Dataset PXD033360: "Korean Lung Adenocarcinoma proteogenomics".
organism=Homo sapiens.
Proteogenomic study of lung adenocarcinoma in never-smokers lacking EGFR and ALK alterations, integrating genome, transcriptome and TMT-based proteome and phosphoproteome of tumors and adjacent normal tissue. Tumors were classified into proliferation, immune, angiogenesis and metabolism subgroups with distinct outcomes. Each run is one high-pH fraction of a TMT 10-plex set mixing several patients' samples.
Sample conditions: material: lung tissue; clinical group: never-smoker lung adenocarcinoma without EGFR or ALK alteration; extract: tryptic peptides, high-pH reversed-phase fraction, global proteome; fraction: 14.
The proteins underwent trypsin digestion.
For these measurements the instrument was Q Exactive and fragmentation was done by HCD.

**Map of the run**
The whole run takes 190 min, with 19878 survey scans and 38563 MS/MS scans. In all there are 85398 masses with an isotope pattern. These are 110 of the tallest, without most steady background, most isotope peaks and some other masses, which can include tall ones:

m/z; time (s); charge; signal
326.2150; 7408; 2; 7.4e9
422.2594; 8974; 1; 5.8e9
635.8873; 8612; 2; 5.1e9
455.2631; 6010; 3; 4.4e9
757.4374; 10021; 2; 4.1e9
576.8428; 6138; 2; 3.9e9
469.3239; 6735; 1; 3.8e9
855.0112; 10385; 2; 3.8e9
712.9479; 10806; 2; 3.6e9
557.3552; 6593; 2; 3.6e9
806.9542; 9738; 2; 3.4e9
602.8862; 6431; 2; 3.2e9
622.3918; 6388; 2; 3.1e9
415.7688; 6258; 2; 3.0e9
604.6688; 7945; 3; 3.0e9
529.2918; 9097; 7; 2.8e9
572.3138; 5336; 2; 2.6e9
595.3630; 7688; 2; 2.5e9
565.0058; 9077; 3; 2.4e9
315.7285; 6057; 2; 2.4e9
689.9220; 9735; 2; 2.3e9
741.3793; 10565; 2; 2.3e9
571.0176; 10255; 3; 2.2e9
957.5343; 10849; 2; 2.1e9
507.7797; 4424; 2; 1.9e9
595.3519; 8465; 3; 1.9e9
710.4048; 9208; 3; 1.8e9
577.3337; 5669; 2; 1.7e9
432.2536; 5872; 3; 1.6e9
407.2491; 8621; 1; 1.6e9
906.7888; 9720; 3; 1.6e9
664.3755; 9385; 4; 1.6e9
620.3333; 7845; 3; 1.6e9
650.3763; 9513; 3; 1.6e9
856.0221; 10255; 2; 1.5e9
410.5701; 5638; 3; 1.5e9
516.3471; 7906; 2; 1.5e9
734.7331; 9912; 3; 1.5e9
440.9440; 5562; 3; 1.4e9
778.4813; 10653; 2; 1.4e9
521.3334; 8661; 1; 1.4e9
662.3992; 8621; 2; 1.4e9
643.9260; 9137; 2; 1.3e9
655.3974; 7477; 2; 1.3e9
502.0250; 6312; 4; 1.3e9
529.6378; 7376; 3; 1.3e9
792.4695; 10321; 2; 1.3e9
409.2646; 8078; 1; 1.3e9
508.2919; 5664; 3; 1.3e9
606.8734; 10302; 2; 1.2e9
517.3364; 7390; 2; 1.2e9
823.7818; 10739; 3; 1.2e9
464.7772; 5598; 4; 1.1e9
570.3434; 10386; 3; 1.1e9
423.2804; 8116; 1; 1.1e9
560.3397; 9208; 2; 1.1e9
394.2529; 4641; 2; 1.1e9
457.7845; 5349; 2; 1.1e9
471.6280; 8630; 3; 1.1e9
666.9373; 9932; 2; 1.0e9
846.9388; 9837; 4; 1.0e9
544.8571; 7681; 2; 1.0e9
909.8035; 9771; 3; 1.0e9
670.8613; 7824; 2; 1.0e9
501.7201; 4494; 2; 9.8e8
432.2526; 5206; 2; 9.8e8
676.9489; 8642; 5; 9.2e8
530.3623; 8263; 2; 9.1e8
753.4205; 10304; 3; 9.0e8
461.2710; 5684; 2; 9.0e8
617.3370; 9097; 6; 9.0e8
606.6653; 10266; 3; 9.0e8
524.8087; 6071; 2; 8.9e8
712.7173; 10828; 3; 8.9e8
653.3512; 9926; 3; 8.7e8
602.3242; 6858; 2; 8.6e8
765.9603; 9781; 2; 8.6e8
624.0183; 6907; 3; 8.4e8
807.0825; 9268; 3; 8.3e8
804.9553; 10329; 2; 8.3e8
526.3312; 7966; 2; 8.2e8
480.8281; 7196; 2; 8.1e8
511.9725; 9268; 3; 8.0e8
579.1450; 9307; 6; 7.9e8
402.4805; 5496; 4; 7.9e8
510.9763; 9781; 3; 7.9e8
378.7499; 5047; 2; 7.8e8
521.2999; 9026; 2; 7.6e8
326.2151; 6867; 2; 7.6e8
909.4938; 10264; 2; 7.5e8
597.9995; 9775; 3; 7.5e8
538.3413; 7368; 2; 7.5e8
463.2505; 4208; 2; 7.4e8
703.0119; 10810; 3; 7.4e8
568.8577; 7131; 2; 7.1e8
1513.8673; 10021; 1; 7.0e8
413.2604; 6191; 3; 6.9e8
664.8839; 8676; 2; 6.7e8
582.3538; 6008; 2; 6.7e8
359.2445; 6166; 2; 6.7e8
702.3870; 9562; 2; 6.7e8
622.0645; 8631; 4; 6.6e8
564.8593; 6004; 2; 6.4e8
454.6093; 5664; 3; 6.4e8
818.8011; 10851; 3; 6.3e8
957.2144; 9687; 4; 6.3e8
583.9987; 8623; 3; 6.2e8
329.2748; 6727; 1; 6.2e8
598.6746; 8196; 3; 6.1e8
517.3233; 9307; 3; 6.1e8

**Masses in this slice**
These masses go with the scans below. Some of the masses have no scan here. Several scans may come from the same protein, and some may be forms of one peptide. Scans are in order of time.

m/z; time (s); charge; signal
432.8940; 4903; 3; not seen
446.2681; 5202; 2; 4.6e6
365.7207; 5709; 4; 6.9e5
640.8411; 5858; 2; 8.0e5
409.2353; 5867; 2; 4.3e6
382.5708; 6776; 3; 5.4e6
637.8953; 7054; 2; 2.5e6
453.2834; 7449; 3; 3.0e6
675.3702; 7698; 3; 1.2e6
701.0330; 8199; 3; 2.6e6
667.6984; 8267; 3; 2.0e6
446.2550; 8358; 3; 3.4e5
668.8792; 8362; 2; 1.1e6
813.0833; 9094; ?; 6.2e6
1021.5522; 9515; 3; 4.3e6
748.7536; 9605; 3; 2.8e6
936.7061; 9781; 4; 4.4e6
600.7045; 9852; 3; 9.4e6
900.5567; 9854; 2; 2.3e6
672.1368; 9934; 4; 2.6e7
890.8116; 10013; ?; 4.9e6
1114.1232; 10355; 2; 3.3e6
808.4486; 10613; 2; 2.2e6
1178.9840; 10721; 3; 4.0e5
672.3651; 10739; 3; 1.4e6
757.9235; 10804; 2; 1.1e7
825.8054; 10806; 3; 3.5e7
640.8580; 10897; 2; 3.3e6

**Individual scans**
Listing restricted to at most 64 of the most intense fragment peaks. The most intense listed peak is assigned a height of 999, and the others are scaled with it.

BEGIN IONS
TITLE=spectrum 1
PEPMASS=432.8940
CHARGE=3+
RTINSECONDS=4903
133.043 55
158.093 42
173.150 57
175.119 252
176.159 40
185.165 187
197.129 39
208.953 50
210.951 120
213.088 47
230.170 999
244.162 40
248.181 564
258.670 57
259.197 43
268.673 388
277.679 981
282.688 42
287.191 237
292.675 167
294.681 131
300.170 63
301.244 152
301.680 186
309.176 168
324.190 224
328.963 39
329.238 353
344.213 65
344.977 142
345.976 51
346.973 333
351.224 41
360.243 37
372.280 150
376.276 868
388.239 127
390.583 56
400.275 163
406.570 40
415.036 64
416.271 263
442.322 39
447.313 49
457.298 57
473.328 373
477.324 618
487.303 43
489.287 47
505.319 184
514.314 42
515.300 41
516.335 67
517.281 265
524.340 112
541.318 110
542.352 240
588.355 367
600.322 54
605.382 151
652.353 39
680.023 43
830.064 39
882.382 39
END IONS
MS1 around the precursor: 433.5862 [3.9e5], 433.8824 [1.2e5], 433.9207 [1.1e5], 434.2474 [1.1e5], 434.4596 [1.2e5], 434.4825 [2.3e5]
Peptide matches:
1. (tmt)-GTEM(ox)C(cam)PK(tmt)	0.95
Fragment assignments: {"immonium C(cam)": 133.04, "tag ion": 230.17, "a1": 259.20, "b1": 287.19, "a2": 360.24, "y1": 376.28, "b2": 388.24, "y2": 473.33, "a3": 489.29, "b3": 517.28, "b4-CH4SO": 600.32}

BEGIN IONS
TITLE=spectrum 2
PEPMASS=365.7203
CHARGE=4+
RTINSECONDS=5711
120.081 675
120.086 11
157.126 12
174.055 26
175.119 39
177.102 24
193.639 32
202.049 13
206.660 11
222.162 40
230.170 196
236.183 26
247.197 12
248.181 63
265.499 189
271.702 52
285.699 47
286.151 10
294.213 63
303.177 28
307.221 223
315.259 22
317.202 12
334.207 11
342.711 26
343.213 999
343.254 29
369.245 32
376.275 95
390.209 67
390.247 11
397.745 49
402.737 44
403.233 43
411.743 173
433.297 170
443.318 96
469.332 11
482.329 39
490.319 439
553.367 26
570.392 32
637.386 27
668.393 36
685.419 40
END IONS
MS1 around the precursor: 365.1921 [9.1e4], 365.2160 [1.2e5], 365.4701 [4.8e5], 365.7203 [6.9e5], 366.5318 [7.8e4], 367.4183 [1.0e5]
Peptide matches:
1. (tmt)-RLADHFGGK(tmt) as its M+1 isotope	0.99
Fragment assignments: {"immonium F": 120.08, "b1²⁺": 193.64, "tag ion": 230.17, "b3²⁺": 285.70, "b4-H2O²⁺": 334.21, "b4²⁺": 343.21, "y1": 376.28, "b5-H2O²⁺": 402.74, "b5-NH3²⁺": 403.23, "b5²⁺": 411.74, "y2": 433.30, "b2-NH3": 482.33, "y3": 490.32, "b3-NH3": 553.37, "b3": 570.39, "y4": 637.39, "b4-NH3": 668.39, "b4": 685.42}

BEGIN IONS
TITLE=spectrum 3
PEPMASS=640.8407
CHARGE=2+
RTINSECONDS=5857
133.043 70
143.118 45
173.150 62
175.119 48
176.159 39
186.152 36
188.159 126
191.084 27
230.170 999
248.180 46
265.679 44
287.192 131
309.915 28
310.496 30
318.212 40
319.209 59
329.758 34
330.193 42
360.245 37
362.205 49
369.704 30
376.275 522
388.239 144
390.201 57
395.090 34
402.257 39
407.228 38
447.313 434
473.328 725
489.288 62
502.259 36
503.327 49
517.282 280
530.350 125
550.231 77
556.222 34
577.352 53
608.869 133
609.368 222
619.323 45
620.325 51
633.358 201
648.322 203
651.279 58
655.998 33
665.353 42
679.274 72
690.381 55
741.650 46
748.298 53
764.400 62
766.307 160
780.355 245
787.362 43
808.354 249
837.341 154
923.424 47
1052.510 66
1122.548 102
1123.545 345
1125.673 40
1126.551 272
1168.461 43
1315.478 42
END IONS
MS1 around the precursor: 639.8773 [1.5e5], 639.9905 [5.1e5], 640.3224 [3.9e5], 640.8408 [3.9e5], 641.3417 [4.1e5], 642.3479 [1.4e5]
Relative to scan 1, this peptide measures about 15.99 Da lighter. Shared peaks include scan 1's b1, b2, b3, y1 and y2.
Peptide matches:
1. (tmt)-GTEMC(cam)PK(tmt)	0.99
Fragment assignments: {"immonium C(cam)": 133.04, "tag ion": 230.17, "b1": 287.19, "a2": 360.25, "y1": 376.28, "b2": 388.24, "y2": 473.33, "a3": 489.29, "b3": 517.28, "a4": 620.33, "y3": 633.36, "b4": 648.32, "y4": 764.40, "a5": 780.36, "b5": 808.35}

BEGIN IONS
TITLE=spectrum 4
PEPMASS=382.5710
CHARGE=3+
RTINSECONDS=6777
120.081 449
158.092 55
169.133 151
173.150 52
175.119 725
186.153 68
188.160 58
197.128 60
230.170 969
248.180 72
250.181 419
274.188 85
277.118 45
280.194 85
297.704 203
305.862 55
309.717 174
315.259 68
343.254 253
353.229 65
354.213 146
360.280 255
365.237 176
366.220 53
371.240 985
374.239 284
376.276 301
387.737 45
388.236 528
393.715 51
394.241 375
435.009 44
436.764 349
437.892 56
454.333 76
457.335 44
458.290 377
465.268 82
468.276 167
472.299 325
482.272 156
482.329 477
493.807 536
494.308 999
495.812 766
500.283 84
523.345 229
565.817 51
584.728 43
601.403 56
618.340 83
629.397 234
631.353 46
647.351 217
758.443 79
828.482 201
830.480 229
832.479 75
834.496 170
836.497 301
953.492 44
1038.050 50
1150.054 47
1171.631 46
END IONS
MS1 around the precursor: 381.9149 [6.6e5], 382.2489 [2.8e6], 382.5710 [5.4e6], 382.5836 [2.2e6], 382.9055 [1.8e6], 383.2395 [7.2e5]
Peptide matches:
1. (tmt)-LRFEPVR	0.99
Fragment assignments: {"immonium F": 120.08, "y1-NH3": 158.09, "y1": 175.12, "tag ion": 230.17, "b2²⁺": 250.18, "y2": 274.19, "a1": 315.26, "b1": 343.25, "y3-H2O": 353.23, "y3-NH3": 354.21, "y3": 371.24, "b4²⁺": 388.24, "y6-NH3²⁺": 393.72, "b5²⁺": 436.76, "y4-H2O": 482.27, "b2-NH3": 482.33, "y4": 500.28, "b3-NH3": 629.40, "y5": 647.35, "b4-NH3": 758.44}

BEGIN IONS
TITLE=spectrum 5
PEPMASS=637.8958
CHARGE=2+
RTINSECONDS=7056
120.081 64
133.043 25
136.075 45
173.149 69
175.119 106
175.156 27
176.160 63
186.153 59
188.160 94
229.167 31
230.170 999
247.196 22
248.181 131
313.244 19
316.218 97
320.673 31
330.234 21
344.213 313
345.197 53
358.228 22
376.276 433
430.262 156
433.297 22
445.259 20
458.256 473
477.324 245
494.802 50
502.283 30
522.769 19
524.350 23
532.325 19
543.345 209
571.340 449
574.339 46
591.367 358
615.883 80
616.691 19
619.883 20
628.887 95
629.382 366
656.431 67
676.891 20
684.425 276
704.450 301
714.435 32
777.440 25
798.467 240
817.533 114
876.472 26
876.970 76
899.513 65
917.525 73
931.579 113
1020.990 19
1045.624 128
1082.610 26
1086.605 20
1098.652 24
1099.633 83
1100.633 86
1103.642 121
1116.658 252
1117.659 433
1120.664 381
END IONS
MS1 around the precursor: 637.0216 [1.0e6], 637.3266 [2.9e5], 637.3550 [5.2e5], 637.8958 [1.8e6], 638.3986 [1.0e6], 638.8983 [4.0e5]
Peptide matches:
1. (tmt)-NNLLNTK(tmt)	0.99
Fragment assignments: {"tag ion": 230.17, "a1": 316.22, "b1": 344.21, "y1": 376.28, "a2": 430.26, "b2": 458.26, "y2": 477.32, "a3": 543.35, "b3": 571.34, "y3-NH3": 574.34, "y3": 591.37, "parent-H2O²⁺": 628.89, "parent-NH3²⁺": 629.38, "a4": 656.43, "b4": 684.43, "y4": 704.45, "b5": 798.47, "y5": 817.53, "b6": 899.51, "y6": 931.58}

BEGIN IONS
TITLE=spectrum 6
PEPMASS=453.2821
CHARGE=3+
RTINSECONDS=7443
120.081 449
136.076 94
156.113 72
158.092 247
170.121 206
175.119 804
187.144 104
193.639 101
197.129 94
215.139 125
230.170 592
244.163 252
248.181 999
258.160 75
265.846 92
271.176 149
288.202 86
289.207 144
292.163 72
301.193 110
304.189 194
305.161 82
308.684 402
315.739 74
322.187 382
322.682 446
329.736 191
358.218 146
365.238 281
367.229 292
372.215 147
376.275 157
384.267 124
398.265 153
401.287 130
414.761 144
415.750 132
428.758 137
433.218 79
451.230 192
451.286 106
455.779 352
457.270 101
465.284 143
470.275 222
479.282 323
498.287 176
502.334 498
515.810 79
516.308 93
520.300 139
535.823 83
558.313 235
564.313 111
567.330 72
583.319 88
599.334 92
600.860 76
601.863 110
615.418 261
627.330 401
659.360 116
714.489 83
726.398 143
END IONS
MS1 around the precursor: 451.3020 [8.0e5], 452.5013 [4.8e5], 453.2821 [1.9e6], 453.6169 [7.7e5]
Peptide matches:
1. (tmt)-REEVITLIR	0.99
Fragment assignments: {"y1-NH3": 158.09, "y1": 175.12, "b1²⁺": 193.64, "tag ion": 230.17, "b2²⁺": 258.16, "y2-NH3": 271.18, "y2": 288.20, "b3²⁺": 322.68, "b4²⁺": 372.22, "y3": 401.29, "b5²⁺": 428.76, "b6-H2O²⁺": 470.28, "b6²⁺": 479.28, "b2-NH3": 498.29, "y4": 502.33, "b7²⁺": 535.82, "y5": 615.42, "b3-NH3": 627.33, "y6": 714.49, "b4-NH3": 726.40}

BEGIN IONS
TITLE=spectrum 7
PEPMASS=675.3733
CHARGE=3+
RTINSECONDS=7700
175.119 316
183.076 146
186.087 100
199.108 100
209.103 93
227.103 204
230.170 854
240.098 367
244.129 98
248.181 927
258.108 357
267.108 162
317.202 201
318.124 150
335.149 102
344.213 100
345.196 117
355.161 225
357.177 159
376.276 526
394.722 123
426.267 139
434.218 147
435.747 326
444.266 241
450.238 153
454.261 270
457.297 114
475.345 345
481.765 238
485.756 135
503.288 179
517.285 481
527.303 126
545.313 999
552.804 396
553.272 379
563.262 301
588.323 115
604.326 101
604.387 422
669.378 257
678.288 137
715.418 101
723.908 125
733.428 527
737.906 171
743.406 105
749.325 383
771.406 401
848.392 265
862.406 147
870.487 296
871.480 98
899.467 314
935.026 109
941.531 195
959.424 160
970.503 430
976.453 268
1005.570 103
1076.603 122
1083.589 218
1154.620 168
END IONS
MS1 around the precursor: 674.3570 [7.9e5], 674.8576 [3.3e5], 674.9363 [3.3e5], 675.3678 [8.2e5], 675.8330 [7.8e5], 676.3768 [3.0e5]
Peptide matches:
1. (tmt)-DVTPEQALAHEEVK(tmt)	0.99
Fragment assignments: {"tag ion": 230.17, "a1": 317.20, "b1": 345.20, "PEQ internal": 355.16, "y1": 376.28, "y5²⁺": 435.75, "b2": 444.27, "y2": 475.35, "b3-H2O": 527.30, "b3": 545.31, "y3": 604.39, "y4-H2O": 715.42, "y4": 733.43, "b5": 771.41, "y5": 870.49, "b6": 899.47, "y6": 941.53, "b7": 970.50, "b8": 1083.59, "b9": 1154.62}

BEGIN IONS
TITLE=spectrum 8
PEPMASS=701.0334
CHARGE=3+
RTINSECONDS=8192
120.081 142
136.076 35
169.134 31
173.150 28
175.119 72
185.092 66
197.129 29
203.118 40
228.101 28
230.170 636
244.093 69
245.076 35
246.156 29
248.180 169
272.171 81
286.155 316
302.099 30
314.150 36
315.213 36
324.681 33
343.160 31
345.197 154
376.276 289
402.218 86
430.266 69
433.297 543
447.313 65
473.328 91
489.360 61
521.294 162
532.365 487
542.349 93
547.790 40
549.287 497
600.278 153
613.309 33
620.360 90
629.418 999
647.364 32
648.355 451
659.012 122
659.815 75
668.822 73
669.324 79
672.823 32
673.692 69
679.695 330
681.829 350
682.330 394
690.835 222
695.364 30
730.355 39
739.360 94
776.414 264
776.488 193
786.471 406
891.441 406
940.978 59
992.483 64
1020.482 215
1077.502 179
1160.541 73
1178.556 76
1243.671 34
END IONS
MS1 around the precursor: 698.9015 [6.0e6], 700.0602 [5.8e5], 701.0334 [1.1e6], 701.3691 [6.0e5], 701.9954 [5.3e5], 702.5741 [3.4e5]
Peptide matches:
1. (tmt)-DGFVQDEGTM(ox)FPVGK(tmt)	0.90
Fragment assignments: {"immonium F": 120.08, "PV-CO internal": 169.13, "PV internal": 197.13, "tag ion": 230.17, "QD internal": 244.09, "DE internal": 245.08, "DEG internal": 302.10, "y4²⁺": 315.21, "VQD internal": 343.16, "b1": 345.20, "y1": 376.28, "b2": 402.22, "y2": 433.30, "a3": 521.29, "y3": 532.37, "b3": 549.29, "a4": 620.36, "y4": 629.42, "b4": 648.36, "parent-CH4SO³⁺": 679.70, "b5": 776.41, "y5": 776.49, "b6": 891.44, "a7": 992.48, "b7": 1020.48, "b8": 1077.50, "b9-H2O": 1160.54, "b9": 1178.56}

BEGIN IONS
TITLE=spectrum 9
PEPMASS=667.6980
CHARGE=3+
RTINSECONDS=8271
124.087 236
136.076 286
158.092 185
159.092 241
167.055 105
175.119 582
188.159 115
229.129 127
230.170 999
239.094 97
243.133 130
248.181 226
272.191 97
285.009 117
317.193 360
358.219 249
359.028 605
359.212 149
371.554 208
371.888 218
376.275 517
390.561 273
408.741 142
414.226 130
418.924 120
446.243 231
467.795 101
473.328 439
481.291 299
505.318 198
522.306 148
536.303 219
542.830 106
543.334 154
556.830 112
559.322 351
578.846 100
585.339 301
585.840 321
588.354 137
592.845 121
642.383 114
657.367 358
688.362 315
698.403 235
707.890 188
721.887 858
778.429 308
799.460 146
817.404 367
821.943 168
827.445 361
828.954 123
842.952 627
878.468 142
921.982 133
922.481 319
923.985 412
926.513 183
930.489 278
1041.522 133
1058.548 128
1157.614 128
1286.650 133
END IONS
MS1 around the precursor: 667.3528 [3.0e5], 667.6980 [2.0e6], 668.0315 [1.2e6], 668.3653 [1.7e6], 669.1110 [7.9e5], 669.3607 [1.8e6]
Peptide matches:
1. (tmt)-ESLREVQLEELEAAR	0.99
Fragment assignments: {"y1-NH3": 158.09, "y1": 175.12, "y2-NH3": 229.13, "tag ion": 230.17, "LE internal": 243.13, "y3": 317.19, "b4²⁺": 358.22, "b1": 359.21, "b5-NH3²⁺": 414.23, "b2": 446.24, "b7²⁺": 536.30, "b8²⁺": 592.85, "b9²⁺": 657.37, "y6": 688.36, "b4-NH3": 698.40, "b10²⁺": 721.89, "b11²⁺": 778.43, "y7": 817.40, "y14²⁺": 821.94, "b5-NH3": 827.45, "b12²⁺": 842.95, "b13²⁺": 878.47, "b6-NH3": 926.51, "y8": 930.49, "y9-NH3": 1041.52, "y9": 1058.55, "y10": 1157.61, "y11": 1286.65}

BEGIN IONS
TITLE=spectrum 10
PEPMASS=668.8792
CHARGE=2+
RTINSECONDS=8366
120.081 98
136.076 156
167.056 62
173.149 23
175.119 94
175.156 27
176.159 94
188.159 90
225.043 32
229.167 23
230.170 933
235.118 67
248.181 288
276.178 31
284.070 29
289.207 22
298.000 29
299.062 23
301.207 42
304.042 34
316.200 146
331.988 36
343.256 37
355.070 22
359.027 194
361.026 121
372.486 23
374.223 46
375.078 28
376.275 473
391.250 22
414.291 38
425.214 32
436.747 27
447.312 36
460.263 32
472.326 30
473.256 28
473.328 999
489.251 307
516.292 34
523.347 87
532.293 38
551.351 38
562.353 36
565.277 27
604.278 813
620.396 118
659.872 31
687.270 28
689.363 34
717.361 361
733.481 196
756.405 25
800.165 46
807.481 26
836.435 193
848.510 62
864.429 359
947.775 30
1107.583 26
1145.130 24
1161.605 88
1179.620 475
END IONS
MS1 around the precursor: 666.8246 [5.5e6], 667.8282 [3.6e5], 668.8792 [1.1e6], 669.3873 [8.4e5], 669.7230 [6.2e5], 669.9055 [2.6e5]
Peptide matches:
1. (tmt)-SGDDLFPK(tmt)	0.99
Fragment assignments: {"immonium F": 120.08, "tag ion": 230.17, "a1": 289.21, "b2": 374.22, "y1": 376.28, "y2": 473.33, "b3": 489.25, "b4": 604.28, "y3": 620.40, "parent-H2O²⁺": 659.87, "a5": 689.36, "b5": 717.36, "y4": 733.48, "a6": 836.44, "y5": 848.51, "b6": 864.43}

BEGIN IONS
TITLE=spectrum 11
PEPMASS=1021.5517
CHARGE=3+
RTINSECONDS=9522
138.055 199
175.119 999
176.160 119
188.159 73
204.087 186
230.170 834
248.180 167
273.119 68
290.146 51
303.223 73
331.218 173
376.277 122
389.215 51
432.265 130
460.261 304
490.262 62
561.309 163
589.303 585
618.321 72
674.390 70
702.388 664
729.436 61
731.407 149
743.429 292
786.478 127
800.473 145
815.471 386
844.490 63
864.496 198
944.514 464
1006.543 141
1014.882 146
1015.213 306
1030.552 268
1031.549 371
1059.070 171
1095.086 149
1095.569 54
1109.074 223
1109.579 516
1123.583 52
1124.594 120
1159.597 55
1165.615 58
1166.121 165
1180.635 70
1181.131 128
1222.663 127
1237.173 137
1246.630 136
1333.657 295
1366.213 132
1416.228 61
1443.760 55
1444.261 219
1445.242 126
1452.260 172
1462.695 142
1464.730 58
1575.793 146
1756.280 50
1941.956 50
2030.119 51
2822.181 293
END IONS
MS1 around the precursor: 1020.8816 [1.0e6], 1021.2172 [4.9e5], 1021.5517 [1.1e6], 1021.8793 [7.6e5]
Peptide matches:
1. (tmt)-TEELIESPK(tmt)LESSEGEIIQTVDR as its M+2 isotope	0.99
Fragment assignments: {"y1": 175.12, "tag ion": 230.17, "y2-NH3": 273.12, "y2": 290.15, "a1": 303.22, "b1": 331.22, "y3": 389.22, "a2": 432.27, "b2": 460.26, "y4": 490.26, "a3": 561.31, "b3": 589.30, "y5": 618.32, "a4": 674.39, "b4": 702.39, "y6": 731.41, "b9²⁺": 743.43, "b5": 815.47, "y7": 844.49, "b11²⁺": 864.50, "b6": 944.51, "y16-H2O²⁺": 1006.54, "parent-H2O³⁺": 1014.88, "parent-NH3³⁺": 1015.21, "y9": 1030.55, "b7": 1031.55, "y17²⁺": 1059.07, "b16²⁺": 1109.07, "b16²⁺ 13C": 1109.58, "y18²⁺": 1123.58, "y10": 1159.60, "b17²⁺": 1165.62, "b17²⁺ 13C": 1166.12, "y11": 1246.63, "y12": 1333.66, "b22²⁺": 1443.76, "b22²⁺ 13C": 1444.26, "y13": 1462.70, "y14": 1575.79}

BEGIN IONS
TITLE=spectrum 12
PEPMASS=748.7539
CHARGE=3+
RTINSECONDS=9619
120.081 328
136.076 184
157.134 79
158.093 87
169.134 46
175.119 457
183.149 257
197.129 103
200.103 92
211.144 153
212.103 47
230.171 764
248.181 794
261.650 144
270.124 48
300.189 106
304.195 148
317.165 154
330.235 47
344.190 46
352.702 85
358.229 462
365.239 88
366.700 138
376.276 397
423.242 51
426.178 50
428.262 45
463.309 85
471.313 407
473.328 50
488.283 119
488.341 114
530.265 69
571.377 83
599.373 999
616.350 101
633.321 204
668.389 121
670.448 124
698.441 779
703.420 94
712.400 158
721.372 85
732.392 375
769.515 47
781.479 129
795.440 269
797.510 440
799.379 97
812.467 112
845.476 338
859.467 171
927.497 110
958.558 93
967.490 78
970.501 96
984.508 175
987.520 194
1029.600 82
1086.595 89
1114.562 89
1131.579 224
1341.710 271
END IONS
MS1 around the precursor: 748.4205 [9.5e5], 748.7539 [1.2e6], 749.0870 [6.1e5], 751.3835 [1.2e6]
Peptide matches:
1. (tmt)-QM(ox)QVLLAQVQNSEQLLR as its M+1 isotope	0.99
Fragment assignments: {"y1-NH3": 158.09, "y1": 175.12, "tag ion": 230.17, "a1": 330.24, "b1": 358.23, "b3": 633.32, "b4-CH4SO": 668.39, "b4": 732.39, "b5-CH4SO": 781.48, "b5": 845.48, "y7": 859.47, "b6": 958.56, "y8-NH3": 970.50, "y8": 987.52, "b7": 1029.60, "y9": 1086.60}

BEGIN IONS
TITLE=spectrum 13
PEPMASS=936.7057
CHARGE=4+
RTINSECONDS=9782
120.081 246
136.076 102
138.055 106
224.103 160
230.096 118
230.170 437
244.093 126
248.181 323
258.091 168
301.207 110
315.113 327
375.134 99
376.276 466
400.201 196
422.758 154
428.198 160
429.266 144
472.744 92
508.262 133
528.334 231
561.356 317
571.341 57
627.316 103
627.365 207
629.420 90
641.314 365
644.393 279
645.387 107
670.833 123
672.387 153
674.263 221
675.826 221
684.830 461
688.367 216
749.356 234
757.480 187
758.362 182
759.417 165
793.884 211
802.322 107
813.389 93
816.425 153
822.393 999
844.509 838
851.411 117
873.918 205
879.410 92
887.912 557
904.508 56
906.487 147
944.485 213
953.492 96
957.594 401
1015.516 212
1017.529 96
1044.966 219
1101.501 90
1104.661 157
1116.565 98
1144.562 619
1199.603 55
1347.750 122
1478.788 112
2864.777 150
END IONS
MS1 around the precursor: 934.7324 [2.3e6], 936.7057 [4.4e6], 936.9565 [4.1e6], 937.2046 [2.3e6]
Peptide matches:
1. (tmt)-AQVC(cam)QQAEHSFAGMPC(cam)GIMDQFISLM(ox)GQK(tmt)	0.85
2. (tmt)-AQVC(cam)QQAEHSFAGMPC(cam)GIM(ox)DQFISLMGQK(tmt)	0.15
The peaks do not settle the modification site.
Fragment assignments, assuming the first: {"immonium F": 120.08, "PC(cam)-CO internal": 230.10, "tag ion": 230.17, "DQ internal": 244.09, "PC(cam) internal": 258.09, "b1": 301.21, "PC(cam)G internal": 315.11, "MDQ internal": 375.13, "y1": 376.28, "PC(cam)GI internal": 428.20, "b2": 429.27, "b3": 528.33, "y3": 561.36, "b9²⁺": 641.31, "y4-CH4SO": 644.39, "PC(cam)GIMD internal": 674.26, "b10-H2O²⁺": 675.83, "b10²⁺": 684.83, "b4": 688.37, "b11-H2O²⁺": 749.36, "y5-CH4SO": 757.48, "b11²⁺": 758.36, "b12²⁺": 793.88, "b13-H2O²⁺": 813.39, "b5": 816.43, "b13²⁺": 822.39, "y6-CH4SO": 844.51, "b14²⁺": 887.91, "b6": 944.49, "y7-CH4SO": 957.59, "b7": 1015.52, "b17²⁺": 1044.97, "b18²⁺": 1101.50, "y8-CH4SO": 1104.66, "a8": 1116.57, "b8": 1144.56, "y10-CH4SO": 1347.75, "y11-CH4SO": 1478.79}

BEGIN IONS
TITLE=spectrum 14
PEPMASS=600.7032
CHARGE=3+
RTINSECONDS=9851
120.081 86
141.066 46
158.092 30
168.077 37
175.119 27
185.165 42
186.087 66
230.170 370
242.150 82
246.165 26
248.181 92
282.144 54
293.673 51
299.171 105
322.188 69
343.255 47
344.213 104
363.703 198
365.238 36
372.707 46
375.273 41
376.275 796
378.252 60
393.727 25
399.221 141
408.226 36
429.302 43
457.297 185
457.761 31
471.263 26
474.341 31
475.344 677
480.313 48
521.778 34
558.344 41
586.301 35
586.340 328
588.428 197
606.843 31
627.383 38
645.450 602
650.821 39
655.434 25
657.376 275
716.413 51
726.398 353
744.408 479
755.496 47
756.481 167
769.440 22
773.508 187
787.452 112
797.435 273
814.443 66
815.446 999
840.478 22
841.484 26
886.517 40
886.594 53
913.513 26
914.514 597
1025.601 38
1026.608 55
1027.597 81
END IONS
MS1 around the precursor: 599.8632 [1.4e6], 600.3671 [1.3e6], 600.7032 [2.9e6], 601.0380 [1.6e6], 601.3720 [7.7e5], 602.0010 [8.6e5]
Peptide matches:
1. (tmt)-NLEASAVIQGLVK(tmt)	0.99
Fragment assignments: {"QG-CO internal": 158.09, "QG internal": 186.09, "tag ion": 230.17, "IQ internal": 242.15, "IQG internal": 299.17, "b1": 344.21, "y1": 376.28, "a2": 429.30, "b2": 457.30, "y2": 475.34, "a3": 558.34, "b3": 586.34, "y3": 588.43, "y4": 645.45, "b4": 657.38, "a5": 716.41, "b5-H2O": 726.40, "b5": 744.41, "y5-NH3": 756.48, "y5": 773.51, "a6": 787.45, "b6-H2O": 797.44, "b6": 815.45, "a7": 886.52, "y6": 886.59, "b7": 914.51, "b8": 1027.60}

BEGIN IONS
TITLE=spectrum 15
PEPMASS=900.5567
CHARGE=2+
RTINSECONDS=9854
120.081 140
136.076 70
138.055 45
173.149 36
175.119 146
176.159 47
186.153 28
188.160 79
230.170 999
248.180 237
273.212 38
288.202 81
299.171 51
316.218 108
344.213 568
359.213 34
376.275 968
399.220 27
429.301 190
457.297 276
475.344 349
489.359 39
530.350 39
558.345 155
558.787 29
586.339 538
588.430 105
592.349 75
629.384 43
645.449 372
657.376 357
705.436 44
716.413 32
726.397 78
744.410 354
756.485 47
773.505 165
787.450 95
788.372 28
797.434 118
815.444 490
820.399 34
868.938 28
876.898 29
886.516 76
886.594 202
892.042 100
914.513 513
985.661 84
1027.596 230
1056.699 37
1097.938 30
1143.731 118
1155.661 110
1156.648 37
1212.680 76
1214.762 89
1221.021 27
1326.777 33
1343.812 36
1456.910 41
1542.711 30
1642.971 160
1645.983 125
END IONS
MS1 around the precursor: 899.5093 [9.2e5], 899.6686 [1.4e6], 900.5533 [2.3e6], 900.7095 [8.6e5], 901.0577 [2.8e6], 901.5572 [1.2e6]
Same neutral mass as scan 14, at another charge and at about the same time. Shared peaks include that scan's b7, b8, y1, y2, y3, y4, y5 and y6.
Peptide matches:
1. (tmt)-NLEASAVIQGLVK(tmt)	0.99
Fragment assignments: {"tag ion": 230.17, "IQG internal": 299.17, "a1": 316.22, "b1": 344.21, "y1": 376.28, "a2": 429.30, "b2": 457.30, "y2": 475.34, "a3": 558.35, "b3": 586.34, "y3": 588.43, "a4": 629.38, "y4": 645.45, "b4": 657.38, "a5": 716.41, "b5-H2O": 726.40, "b5": 744.41, "y5-NH3": 756.49, "y5": 773.51, "a6": 787.45, "b6-H2O": 797.43, "b6": 815.44, "a7": 886.52, "y6": 886.59, "parent-NH3²⁺": 892.04, "b7": 914.51, "y7": 985.66, "b8": 1027.60, "y8": 1056.70, "y9": 1143.73, "b9": 1155.66, "b10": 1212.68, "y10": 1214.76, "y11-NH3": 1326.78, "y11": 1343.81}

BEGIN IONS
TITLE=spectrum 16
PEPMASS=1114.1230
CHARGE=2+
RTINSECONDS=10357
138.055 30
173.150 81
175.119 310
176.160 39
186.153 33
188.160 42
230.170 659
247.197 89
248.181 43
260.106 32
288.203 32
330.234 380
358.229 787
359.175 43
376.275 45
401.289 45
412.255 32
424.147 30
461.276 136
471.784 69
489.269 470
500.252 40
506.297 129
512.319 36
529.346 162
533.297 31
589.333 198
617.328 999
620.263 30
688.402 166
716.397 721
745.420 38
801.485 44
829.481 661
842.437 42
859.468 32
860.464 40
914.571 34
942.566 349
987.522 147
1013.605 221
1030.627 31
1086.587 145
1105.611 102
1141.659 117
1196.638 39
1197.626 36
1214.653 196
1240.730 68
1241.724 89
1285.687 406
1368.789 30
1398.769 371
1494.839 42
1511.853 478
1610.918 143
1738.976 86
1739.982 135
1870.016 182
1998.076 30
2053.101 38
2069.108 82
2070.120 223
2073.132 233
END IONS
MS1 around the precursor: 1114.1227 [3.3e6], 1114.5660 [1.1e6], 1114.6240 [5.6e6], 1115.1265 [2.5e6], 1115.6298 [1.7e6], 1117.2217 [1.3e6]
Peptide matches:
1. (tmt)-QMQVLLAQVQNSEQLLR	0.99
Fragment assignments: {"y1": 175.12, "tag ion": 230.17, "MQ internal": 260.11, "y2": 288.20, "a1": 330.23, "b1": 358.23, "MQV internal": 359.18, "y3": 401.29, "LAQV internal": 412.26, "a2": 461.28, "b2": 489.27, "y4-NH3": 512.32, "y4": 529.35, "a3": 589.33, "b3": 617.33, "a4": 688.40, "b4": 716.40, "y6": 745.42, "a5": 801.49, "b5": 829.48, "y7-NH3": 842.44, "y7": 859.47, "a6": 914.57, "b6": 942.57, "y8": 987.52, "b7": 1013.61, "y9": 1086.59, "parent-NH3²⁺": 1105.61, "b8": 1141.66, "y10-H2O": 1196.64, "y10-NH3": 1197.63, "y10": 1214.65, "b9": 1240.73, "b9 13C": 1241.72, "y11": 1285.69, "b10": 1368.79, "y12": 1398.77, "y13-NH3": 1494.84, "y13": 1511.85, "y14": 1610.92, "y15": 1738.98, "y15 13C": 1739.98, "y16": 1870.02}

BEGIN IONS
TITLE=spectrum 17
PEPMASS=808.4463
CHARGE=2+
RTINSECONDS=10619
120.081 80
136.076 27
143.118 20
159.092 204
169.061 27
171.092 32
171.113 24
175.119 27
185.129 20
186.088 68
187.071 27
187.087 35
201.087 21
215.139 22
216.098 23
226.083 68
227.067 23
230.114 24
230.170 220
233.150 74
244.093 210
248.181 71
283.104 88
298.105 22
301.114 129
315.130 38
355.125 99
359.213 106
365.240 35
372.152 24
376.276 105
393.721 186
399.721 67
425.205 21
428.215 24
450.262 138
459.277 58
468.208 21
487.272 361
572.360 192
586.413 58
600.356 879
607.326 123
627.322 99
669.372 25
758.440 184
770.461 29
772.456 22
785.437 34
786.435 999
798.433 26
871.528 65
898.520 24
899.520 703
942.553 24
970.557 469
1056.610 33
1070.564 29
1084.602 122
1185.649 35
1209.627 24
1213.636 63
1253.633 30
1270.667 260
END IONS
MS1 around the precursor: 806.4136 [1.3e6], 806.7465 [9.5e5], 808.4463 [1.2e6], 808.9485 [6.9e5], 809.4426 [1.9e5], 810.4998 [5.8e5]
Peptide matches:
1. (tmt)-EQLWLANEGLIT	0.99
Fragment assignments: {"GL-CO internal": 143.12, "immonium W": 159.09, "EG-H2O internal": 169.06, "GL internal": 171.11, "LA internal": 185.13, "AN internal": 186.09, "EG internal": 187.07, "y2-H2O": 215.14, "NE-CO internal": 216.10, "NE-H2O internal": 226.08, "tag ion": 230.17, "y2": 233.15, "NE internal": 244.09, "NEG-H2O internal": 283.10, "NEG internal": 301.11, "ANE internal": 315.13, "b1": 359.21, "ANEG internal": 372.15, "LANE internal": 428.22, "a2": 459.28, "b2": 487.27, "a3": 572.36, "b3": 600.36, "a4": 758.44, "b4": 786.44, "a5": 871.53, "b5": 899.52, "b6": 970.56, "a7": 1056.61, "b7": 1084.60, "a8": 1185.65, "b8": 1213.64, "b9-NH3": 1253.63, "b9": 1270.67}

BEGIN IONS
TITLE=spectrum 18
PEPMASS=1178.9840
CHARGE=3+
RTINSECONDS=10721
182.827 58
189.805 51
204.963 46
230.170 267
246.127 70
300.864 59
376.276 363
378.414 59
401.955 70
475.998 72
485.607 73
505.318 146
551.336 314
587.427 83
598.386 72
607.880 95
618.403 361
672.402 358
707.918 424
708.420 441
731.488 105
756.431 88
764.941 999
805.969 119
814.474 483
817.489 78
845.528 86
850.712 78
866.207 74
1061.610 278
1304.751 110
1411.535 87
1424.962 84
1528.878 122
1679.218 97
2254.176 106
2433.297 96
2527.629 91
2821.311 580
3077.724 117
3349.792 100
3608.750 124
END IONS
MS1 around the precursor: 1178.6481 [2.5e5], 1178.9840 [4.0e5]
Peptide matches:
1. (tmt)-K(tmt)LENTGIEANVLC(cam)LESEISENILEK(tmt) as its M+2 isotope	0.99
Fragment assignments: {"tag ion": 230.17, "y1": 376.28, "y2": 505.32, "b6²⁺": 551.34, "b1": 587.43, "b7²⁺": 607.88, "y3": 618.40, "b8²⁺": 672.40, "b9²⁺": 707.92, "b9²⁺ 13C": 708.42, "y4": 731.49, "b10-NH3²⁺": 756.43, "b10²⁺": 764.94, "b11-NH3²⁺": 805.97, "b11²⁺": 814.47, "y5": 845.53, "y7": 1061.61, "b10": 1528.88}

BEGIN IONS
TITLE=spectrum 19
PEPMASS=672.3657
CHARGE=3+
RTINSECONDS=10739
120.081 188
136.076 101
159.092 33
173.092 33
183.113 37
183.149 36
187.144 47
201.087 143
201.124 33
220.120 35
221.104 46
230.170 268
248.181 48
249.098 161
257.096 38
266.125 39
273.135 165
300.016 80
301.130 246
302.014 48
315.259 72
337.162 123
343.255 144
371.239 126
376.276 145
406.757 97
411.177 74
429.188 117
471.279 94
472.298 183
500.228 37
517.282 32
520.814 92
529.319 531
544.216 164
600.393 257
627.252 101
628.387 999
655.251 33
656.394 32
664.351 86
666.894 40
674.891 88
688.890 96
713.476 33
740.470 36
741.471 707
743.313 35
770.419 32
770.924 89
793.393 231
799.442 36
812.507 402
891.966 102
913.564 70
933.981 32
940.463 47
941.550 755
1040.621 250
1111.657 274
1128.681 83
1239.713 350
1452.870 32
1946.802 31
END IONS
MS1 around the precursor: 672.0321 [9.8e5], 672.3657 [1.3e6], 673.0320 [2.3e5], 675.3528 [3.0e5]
Peptide matches:
1. (tmt)-LEGVLAEVAQHYQDTL	0.90
Fragment assignments: {"immonium Y": 136.08, "AE-CO internal": 173.09, "AE internal": 201.09, "tag ion": 230.17, "QH internal": 266.13, "HY-CO internal": 273.14, "HY internal": 301.13, "a1": 315.26, "AQH internal": 337.16, "b1": 343.26, "QHY internal": 429.19, "b2": 472.30, "AQHY internal": 500.23, "b3": 529.32, "HYQD internal": 544.22, "a4": 600.39, "b4": 628.39, "b11²⁺": 688.89, "a5": 713.48, "b5": 741.47, "b12²⁺": 770.42, "b6": 812.51, "b14²⁺": 891.97, "b15-NH3²⁺": 933.98, "b7": 941.55, "b8": 1040.62, "b9": 1111.66, "b10": 1239.71}

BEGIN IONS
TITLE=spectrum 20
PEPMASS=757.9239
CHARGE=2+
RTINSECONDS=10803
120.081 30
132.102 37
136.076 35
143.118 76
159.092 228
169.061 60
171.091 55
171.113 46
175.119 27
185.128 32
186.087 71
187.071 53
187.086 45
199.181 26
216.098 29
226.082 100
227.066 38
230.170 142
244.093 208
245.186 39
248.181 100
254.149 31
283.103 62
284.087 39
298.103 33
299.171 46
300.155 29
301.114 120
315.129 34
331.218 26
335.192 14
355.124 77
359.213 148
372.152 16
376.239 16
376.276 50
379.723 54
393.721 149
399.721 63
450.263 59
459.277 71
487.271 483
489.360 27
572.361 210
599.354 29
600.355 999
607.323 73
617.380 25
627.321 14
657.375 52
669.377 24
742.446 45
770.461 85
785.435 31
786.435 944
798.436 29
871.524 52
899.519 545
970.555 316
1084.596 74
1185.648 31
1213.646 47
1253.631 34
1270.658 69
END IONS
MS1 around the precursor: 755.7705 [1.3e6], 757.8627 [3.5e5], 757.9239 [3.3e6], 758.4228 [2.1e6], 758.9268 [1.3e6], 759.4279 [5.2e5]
Against scan 17, the neutral mass is about 101.04 Da lighter. Recurring here: that scan's b2, b3, b4, b5, b6, b7, b8 and b9. Moved by the same mass: scan 17's y2 to 132.10 (y1 here).
Peptide matches:
1. (tmt)-EQLWLANEGLI	0.99
Fragment assignments: {"y1": 132.10, "GL-CO internal": 143.12, "immonium W": 159.09, "EG-H2O internal": 169.06, "GL internal": 171.11, "LA internal": 185.13, "AN internal": 186.09, "EG internal": 187.07, "NE-CO internal": 216.10, "NE-H2O internal": 226.08, "tag ion": 230.17, "NE internal": 244.09, "y2": 245.19, "NEG-H2O internal": 283.10, "LAN internal": 299.17, "EGL internal": 300.16, "NEG internal": 301.11, "ANE internal": 315.13, "a1": 331.22, "b1": 359.21, "ANEG internal": 372.15, "a2": 459.28, "b2": 487.27, "a3": 572.36, "b3": 600.36, "b4": 786.44, "a5": 871.52, "b5": 899.52, "b6": 970.56, "b7": 1084.60, "a8": 1185.65, "b8": 1213.65, "b9-NH3": 1253.63, "b9": 1270.66}

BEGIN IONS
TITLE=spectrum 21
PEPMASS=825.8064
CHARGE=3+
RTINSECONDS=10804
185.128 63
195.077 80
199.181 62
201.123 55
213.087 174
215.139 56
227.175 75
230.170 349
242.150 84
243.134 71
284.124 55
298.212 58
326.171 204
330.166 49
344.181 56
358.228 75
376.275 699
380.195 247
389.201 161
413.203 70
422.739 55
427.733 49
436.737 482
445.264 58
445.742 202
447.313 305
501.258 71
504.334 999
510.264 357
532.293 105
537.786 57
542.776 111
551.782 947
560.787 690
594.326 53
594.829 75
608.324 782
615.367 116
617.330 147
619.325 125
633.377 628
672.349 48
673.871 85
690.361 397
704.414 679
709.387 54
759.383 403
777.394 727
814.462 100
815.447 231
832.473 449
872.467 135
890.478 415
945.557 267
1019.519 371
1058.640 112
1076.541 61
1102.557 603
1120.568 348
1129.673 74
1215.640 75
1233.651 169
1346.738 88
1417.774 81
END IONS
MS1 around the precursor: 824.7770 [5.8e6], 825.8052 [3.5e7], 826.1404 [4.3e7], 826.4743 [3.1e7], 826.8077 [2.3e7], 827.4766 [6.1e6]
Peptide matches:
1. (tmt)-QSSSASLETLLALLQAEGAK(tmt)	0.99
Fragment assignments: {"LA internal": 185.13, "LL-CO internal": 199.18, "SL internal": 201.12, "TL internal": 215.14, "LL internal": 227.18, "tag ion": 230.17, "LQ internal": 242.15, "LE internal": 243.13, "LLA internal": 298.21, "LET-H2O internal": 326.17, "SLE internal": 330.17, "LET internal": 344.18, "b1": 358.23, "y1": 376.28, "b2": 445.26, "y2": 447.31, "y3": 504.33, "b3": 532.29, "y4-H2O": 615.37, "b4": 619.33, "y4": 633.38, "b5-H2O": 672.35, "b5": 690.36, "y5": 704.41, "b6-H2O": 759.38, "b6": 777.39, "y6-H2O": 814.46, "y6-NH3": 815.45, "y6": 832.47, "b7-H2O": 872.47, "b7": 890.48, "y7": 945.56, "b8": 1019.52, "y8": 1058.64, "b9-H2O": 1102.56, "b9": 1120.57, "y9": 1129.67, "b10-H2O": 1215.64, "b10": 1233.65, "b11": 1346.74, "b12": 1417.77}

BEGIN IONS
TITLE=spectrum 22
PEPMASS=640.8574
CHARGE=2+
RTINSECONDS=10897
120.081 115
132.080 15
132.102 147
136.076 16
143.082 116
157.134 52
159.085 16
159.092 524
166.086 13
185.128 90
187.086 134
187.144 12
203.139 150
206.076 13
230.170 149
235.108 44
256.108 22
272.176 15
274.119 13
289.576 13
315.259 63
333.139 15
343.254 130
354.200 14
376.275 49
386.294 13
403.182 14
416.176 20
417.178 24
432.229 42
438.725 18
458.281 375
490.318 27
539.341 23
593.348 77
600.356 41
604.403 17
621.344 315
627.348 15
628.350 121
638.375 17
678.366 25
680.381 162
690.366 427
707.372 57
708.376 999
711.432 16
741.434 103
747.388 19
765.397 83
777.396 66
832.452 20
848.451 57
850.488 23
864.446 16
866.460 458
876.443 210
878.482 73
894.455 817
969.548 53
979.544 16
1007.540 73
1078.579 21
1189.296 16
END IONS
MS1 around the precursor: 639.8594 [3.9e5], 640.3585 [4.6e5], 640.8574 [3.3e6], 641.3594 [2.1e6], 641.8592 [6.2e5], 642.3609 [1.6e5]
Peptide matches:
1. (tmt)-IDYSWIAAL	0.99
Fragment assignments: {"y1": 132.10, "immonium Y": 136.08, "AA internal": 143.08, "immonium W": 159.09, "y2-H2O": 185.13, "y2": 203.14, "tag ion": 230.17, "SW-H2O internal": 256.11, "SW internal": 274.12, "a1": 315.26, "b1": 343.25, "b2": 458.28, "a3": 593.35, "b3": 621.34, "a4": 680.38, "b4-H2O": 690.37, "b4": 708.38, "a5": 866.46, "b5-H2O": 876.44, "b5": 894.46, "a6": 979.54, "b6": 1007.54, "b7": 1078.58}

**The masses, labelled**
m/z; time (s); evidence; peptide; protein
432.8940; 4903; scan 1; (tmt)-GTEM(ox)C(cam)PK(tmt); PRPF6
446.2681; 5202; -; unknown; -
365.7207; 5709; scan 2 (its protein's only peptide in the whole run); (tmt)-RLADHFGGK(tmt) as its M+1 isotope; LUC7L (or a close relative) (rests on one peptide)
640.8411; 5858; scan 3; (tmt)-GTEMC(cam)PK(tmt); PRPF6
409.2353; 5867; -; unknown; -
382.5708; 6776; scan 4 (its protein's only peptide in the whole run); (tmt)-LRFEPVR; DHCR24 (rests on one peptide)
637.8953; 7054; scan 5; (tmt)-NNLLNTK(tmt); SCAF11
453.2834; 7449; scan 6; (tmt)-REEVITLIR; IQGAP1
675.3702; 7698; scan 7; (tmt)-DVTPEQALAHEEVK(tmt); IQGAP1
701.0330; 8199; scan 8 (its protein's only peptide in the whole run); (tmt)-DGFVQDEGTM(ox)FPVGK(tmt); C7 (rests on one peptide)
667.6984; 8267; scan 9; (tmt)-ESLREVQLEELEAAR; GALK1
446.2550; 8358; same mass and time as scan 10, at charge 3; (tmt)-SGDDLFPK(tmt); AKR1B10
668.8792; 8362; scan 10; (tmt)-SGDDLFPK(tmt); AKR1B10
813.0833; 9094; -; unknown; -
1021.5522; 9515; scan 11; (tmt)-TEELIESPK(tmt)LESSEGEIIQTVDR as its M+2 isotope; SCAF11
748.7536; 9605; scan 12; (tmt)-QM(ox)QVLLAQVQNSEQLLR as its M+1 isotope; RABEP2
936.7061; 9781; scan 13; (tmt)-AQVC(cam)QQAEHSFAGMPC(cam)GIMDQFISLM(ox)GQK(tmt) (site uncertain); GALK1
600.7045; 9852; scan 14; (tmt)-NLEASAVIQGLVK(tmt); WDR75
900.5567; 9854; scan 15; (tmt)-NLEASAVIQGLVK(tmt); WDR75
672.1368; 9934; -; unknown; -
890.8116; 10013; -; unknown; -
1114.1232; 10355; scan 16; (tmt)-QMQVLLAQVQNSEQLLR; RABEP2
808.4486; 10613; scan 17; (tmt)-EQLWLANEGLIT; IQGAP1
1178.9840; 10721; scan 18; (tmt)-K(tmt)LENTGIEANVLC(cam)LESEISENILEK(tmt) as its M+2 isotope; SCAF11
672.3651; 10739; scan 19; (tmt)-LEGVLAEVAQHYQDTL; IQGAP1
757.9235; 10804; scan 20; (tmt)-EQLWLANEGLI; IQGAP1
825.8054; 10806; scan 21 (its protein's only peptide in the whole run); (tmt)-QSSSASLETLLALLQAEGAK(tmt); VPS37B (rests on one peptide)
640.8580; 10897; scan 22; (tmt)-IDYSWIAAL; WDR75

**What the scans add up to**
- Scans 5, 11 and 18: 3 peptides of Protein SCAF11 (SCAF11, Q99590). These scans cover residues 494-518, 602-624 and 670-676 of its 1463 residues.
- Scans 6, 7, 17, 19 and 20: 5 peptides of Ras GTPase-activating-like protein IQGAP1 (IQGAP1, P46940). These scans cover residues 568-583, 739-750, 893-901 and 1115-1128 of its 1657 residues.
- Scans 9 and 13: 2 peptides of Galactokinase (GALK1, P51570). These scans cover residues 167-195 and 253-267 of its 392 residues.
- Scans 14, 15 and 22: 2 peptides of WD repeat-containing protein 75 (WDR75, Q8IWA0). These scans cover residues 320-332 and 822-830 of its 830 residues.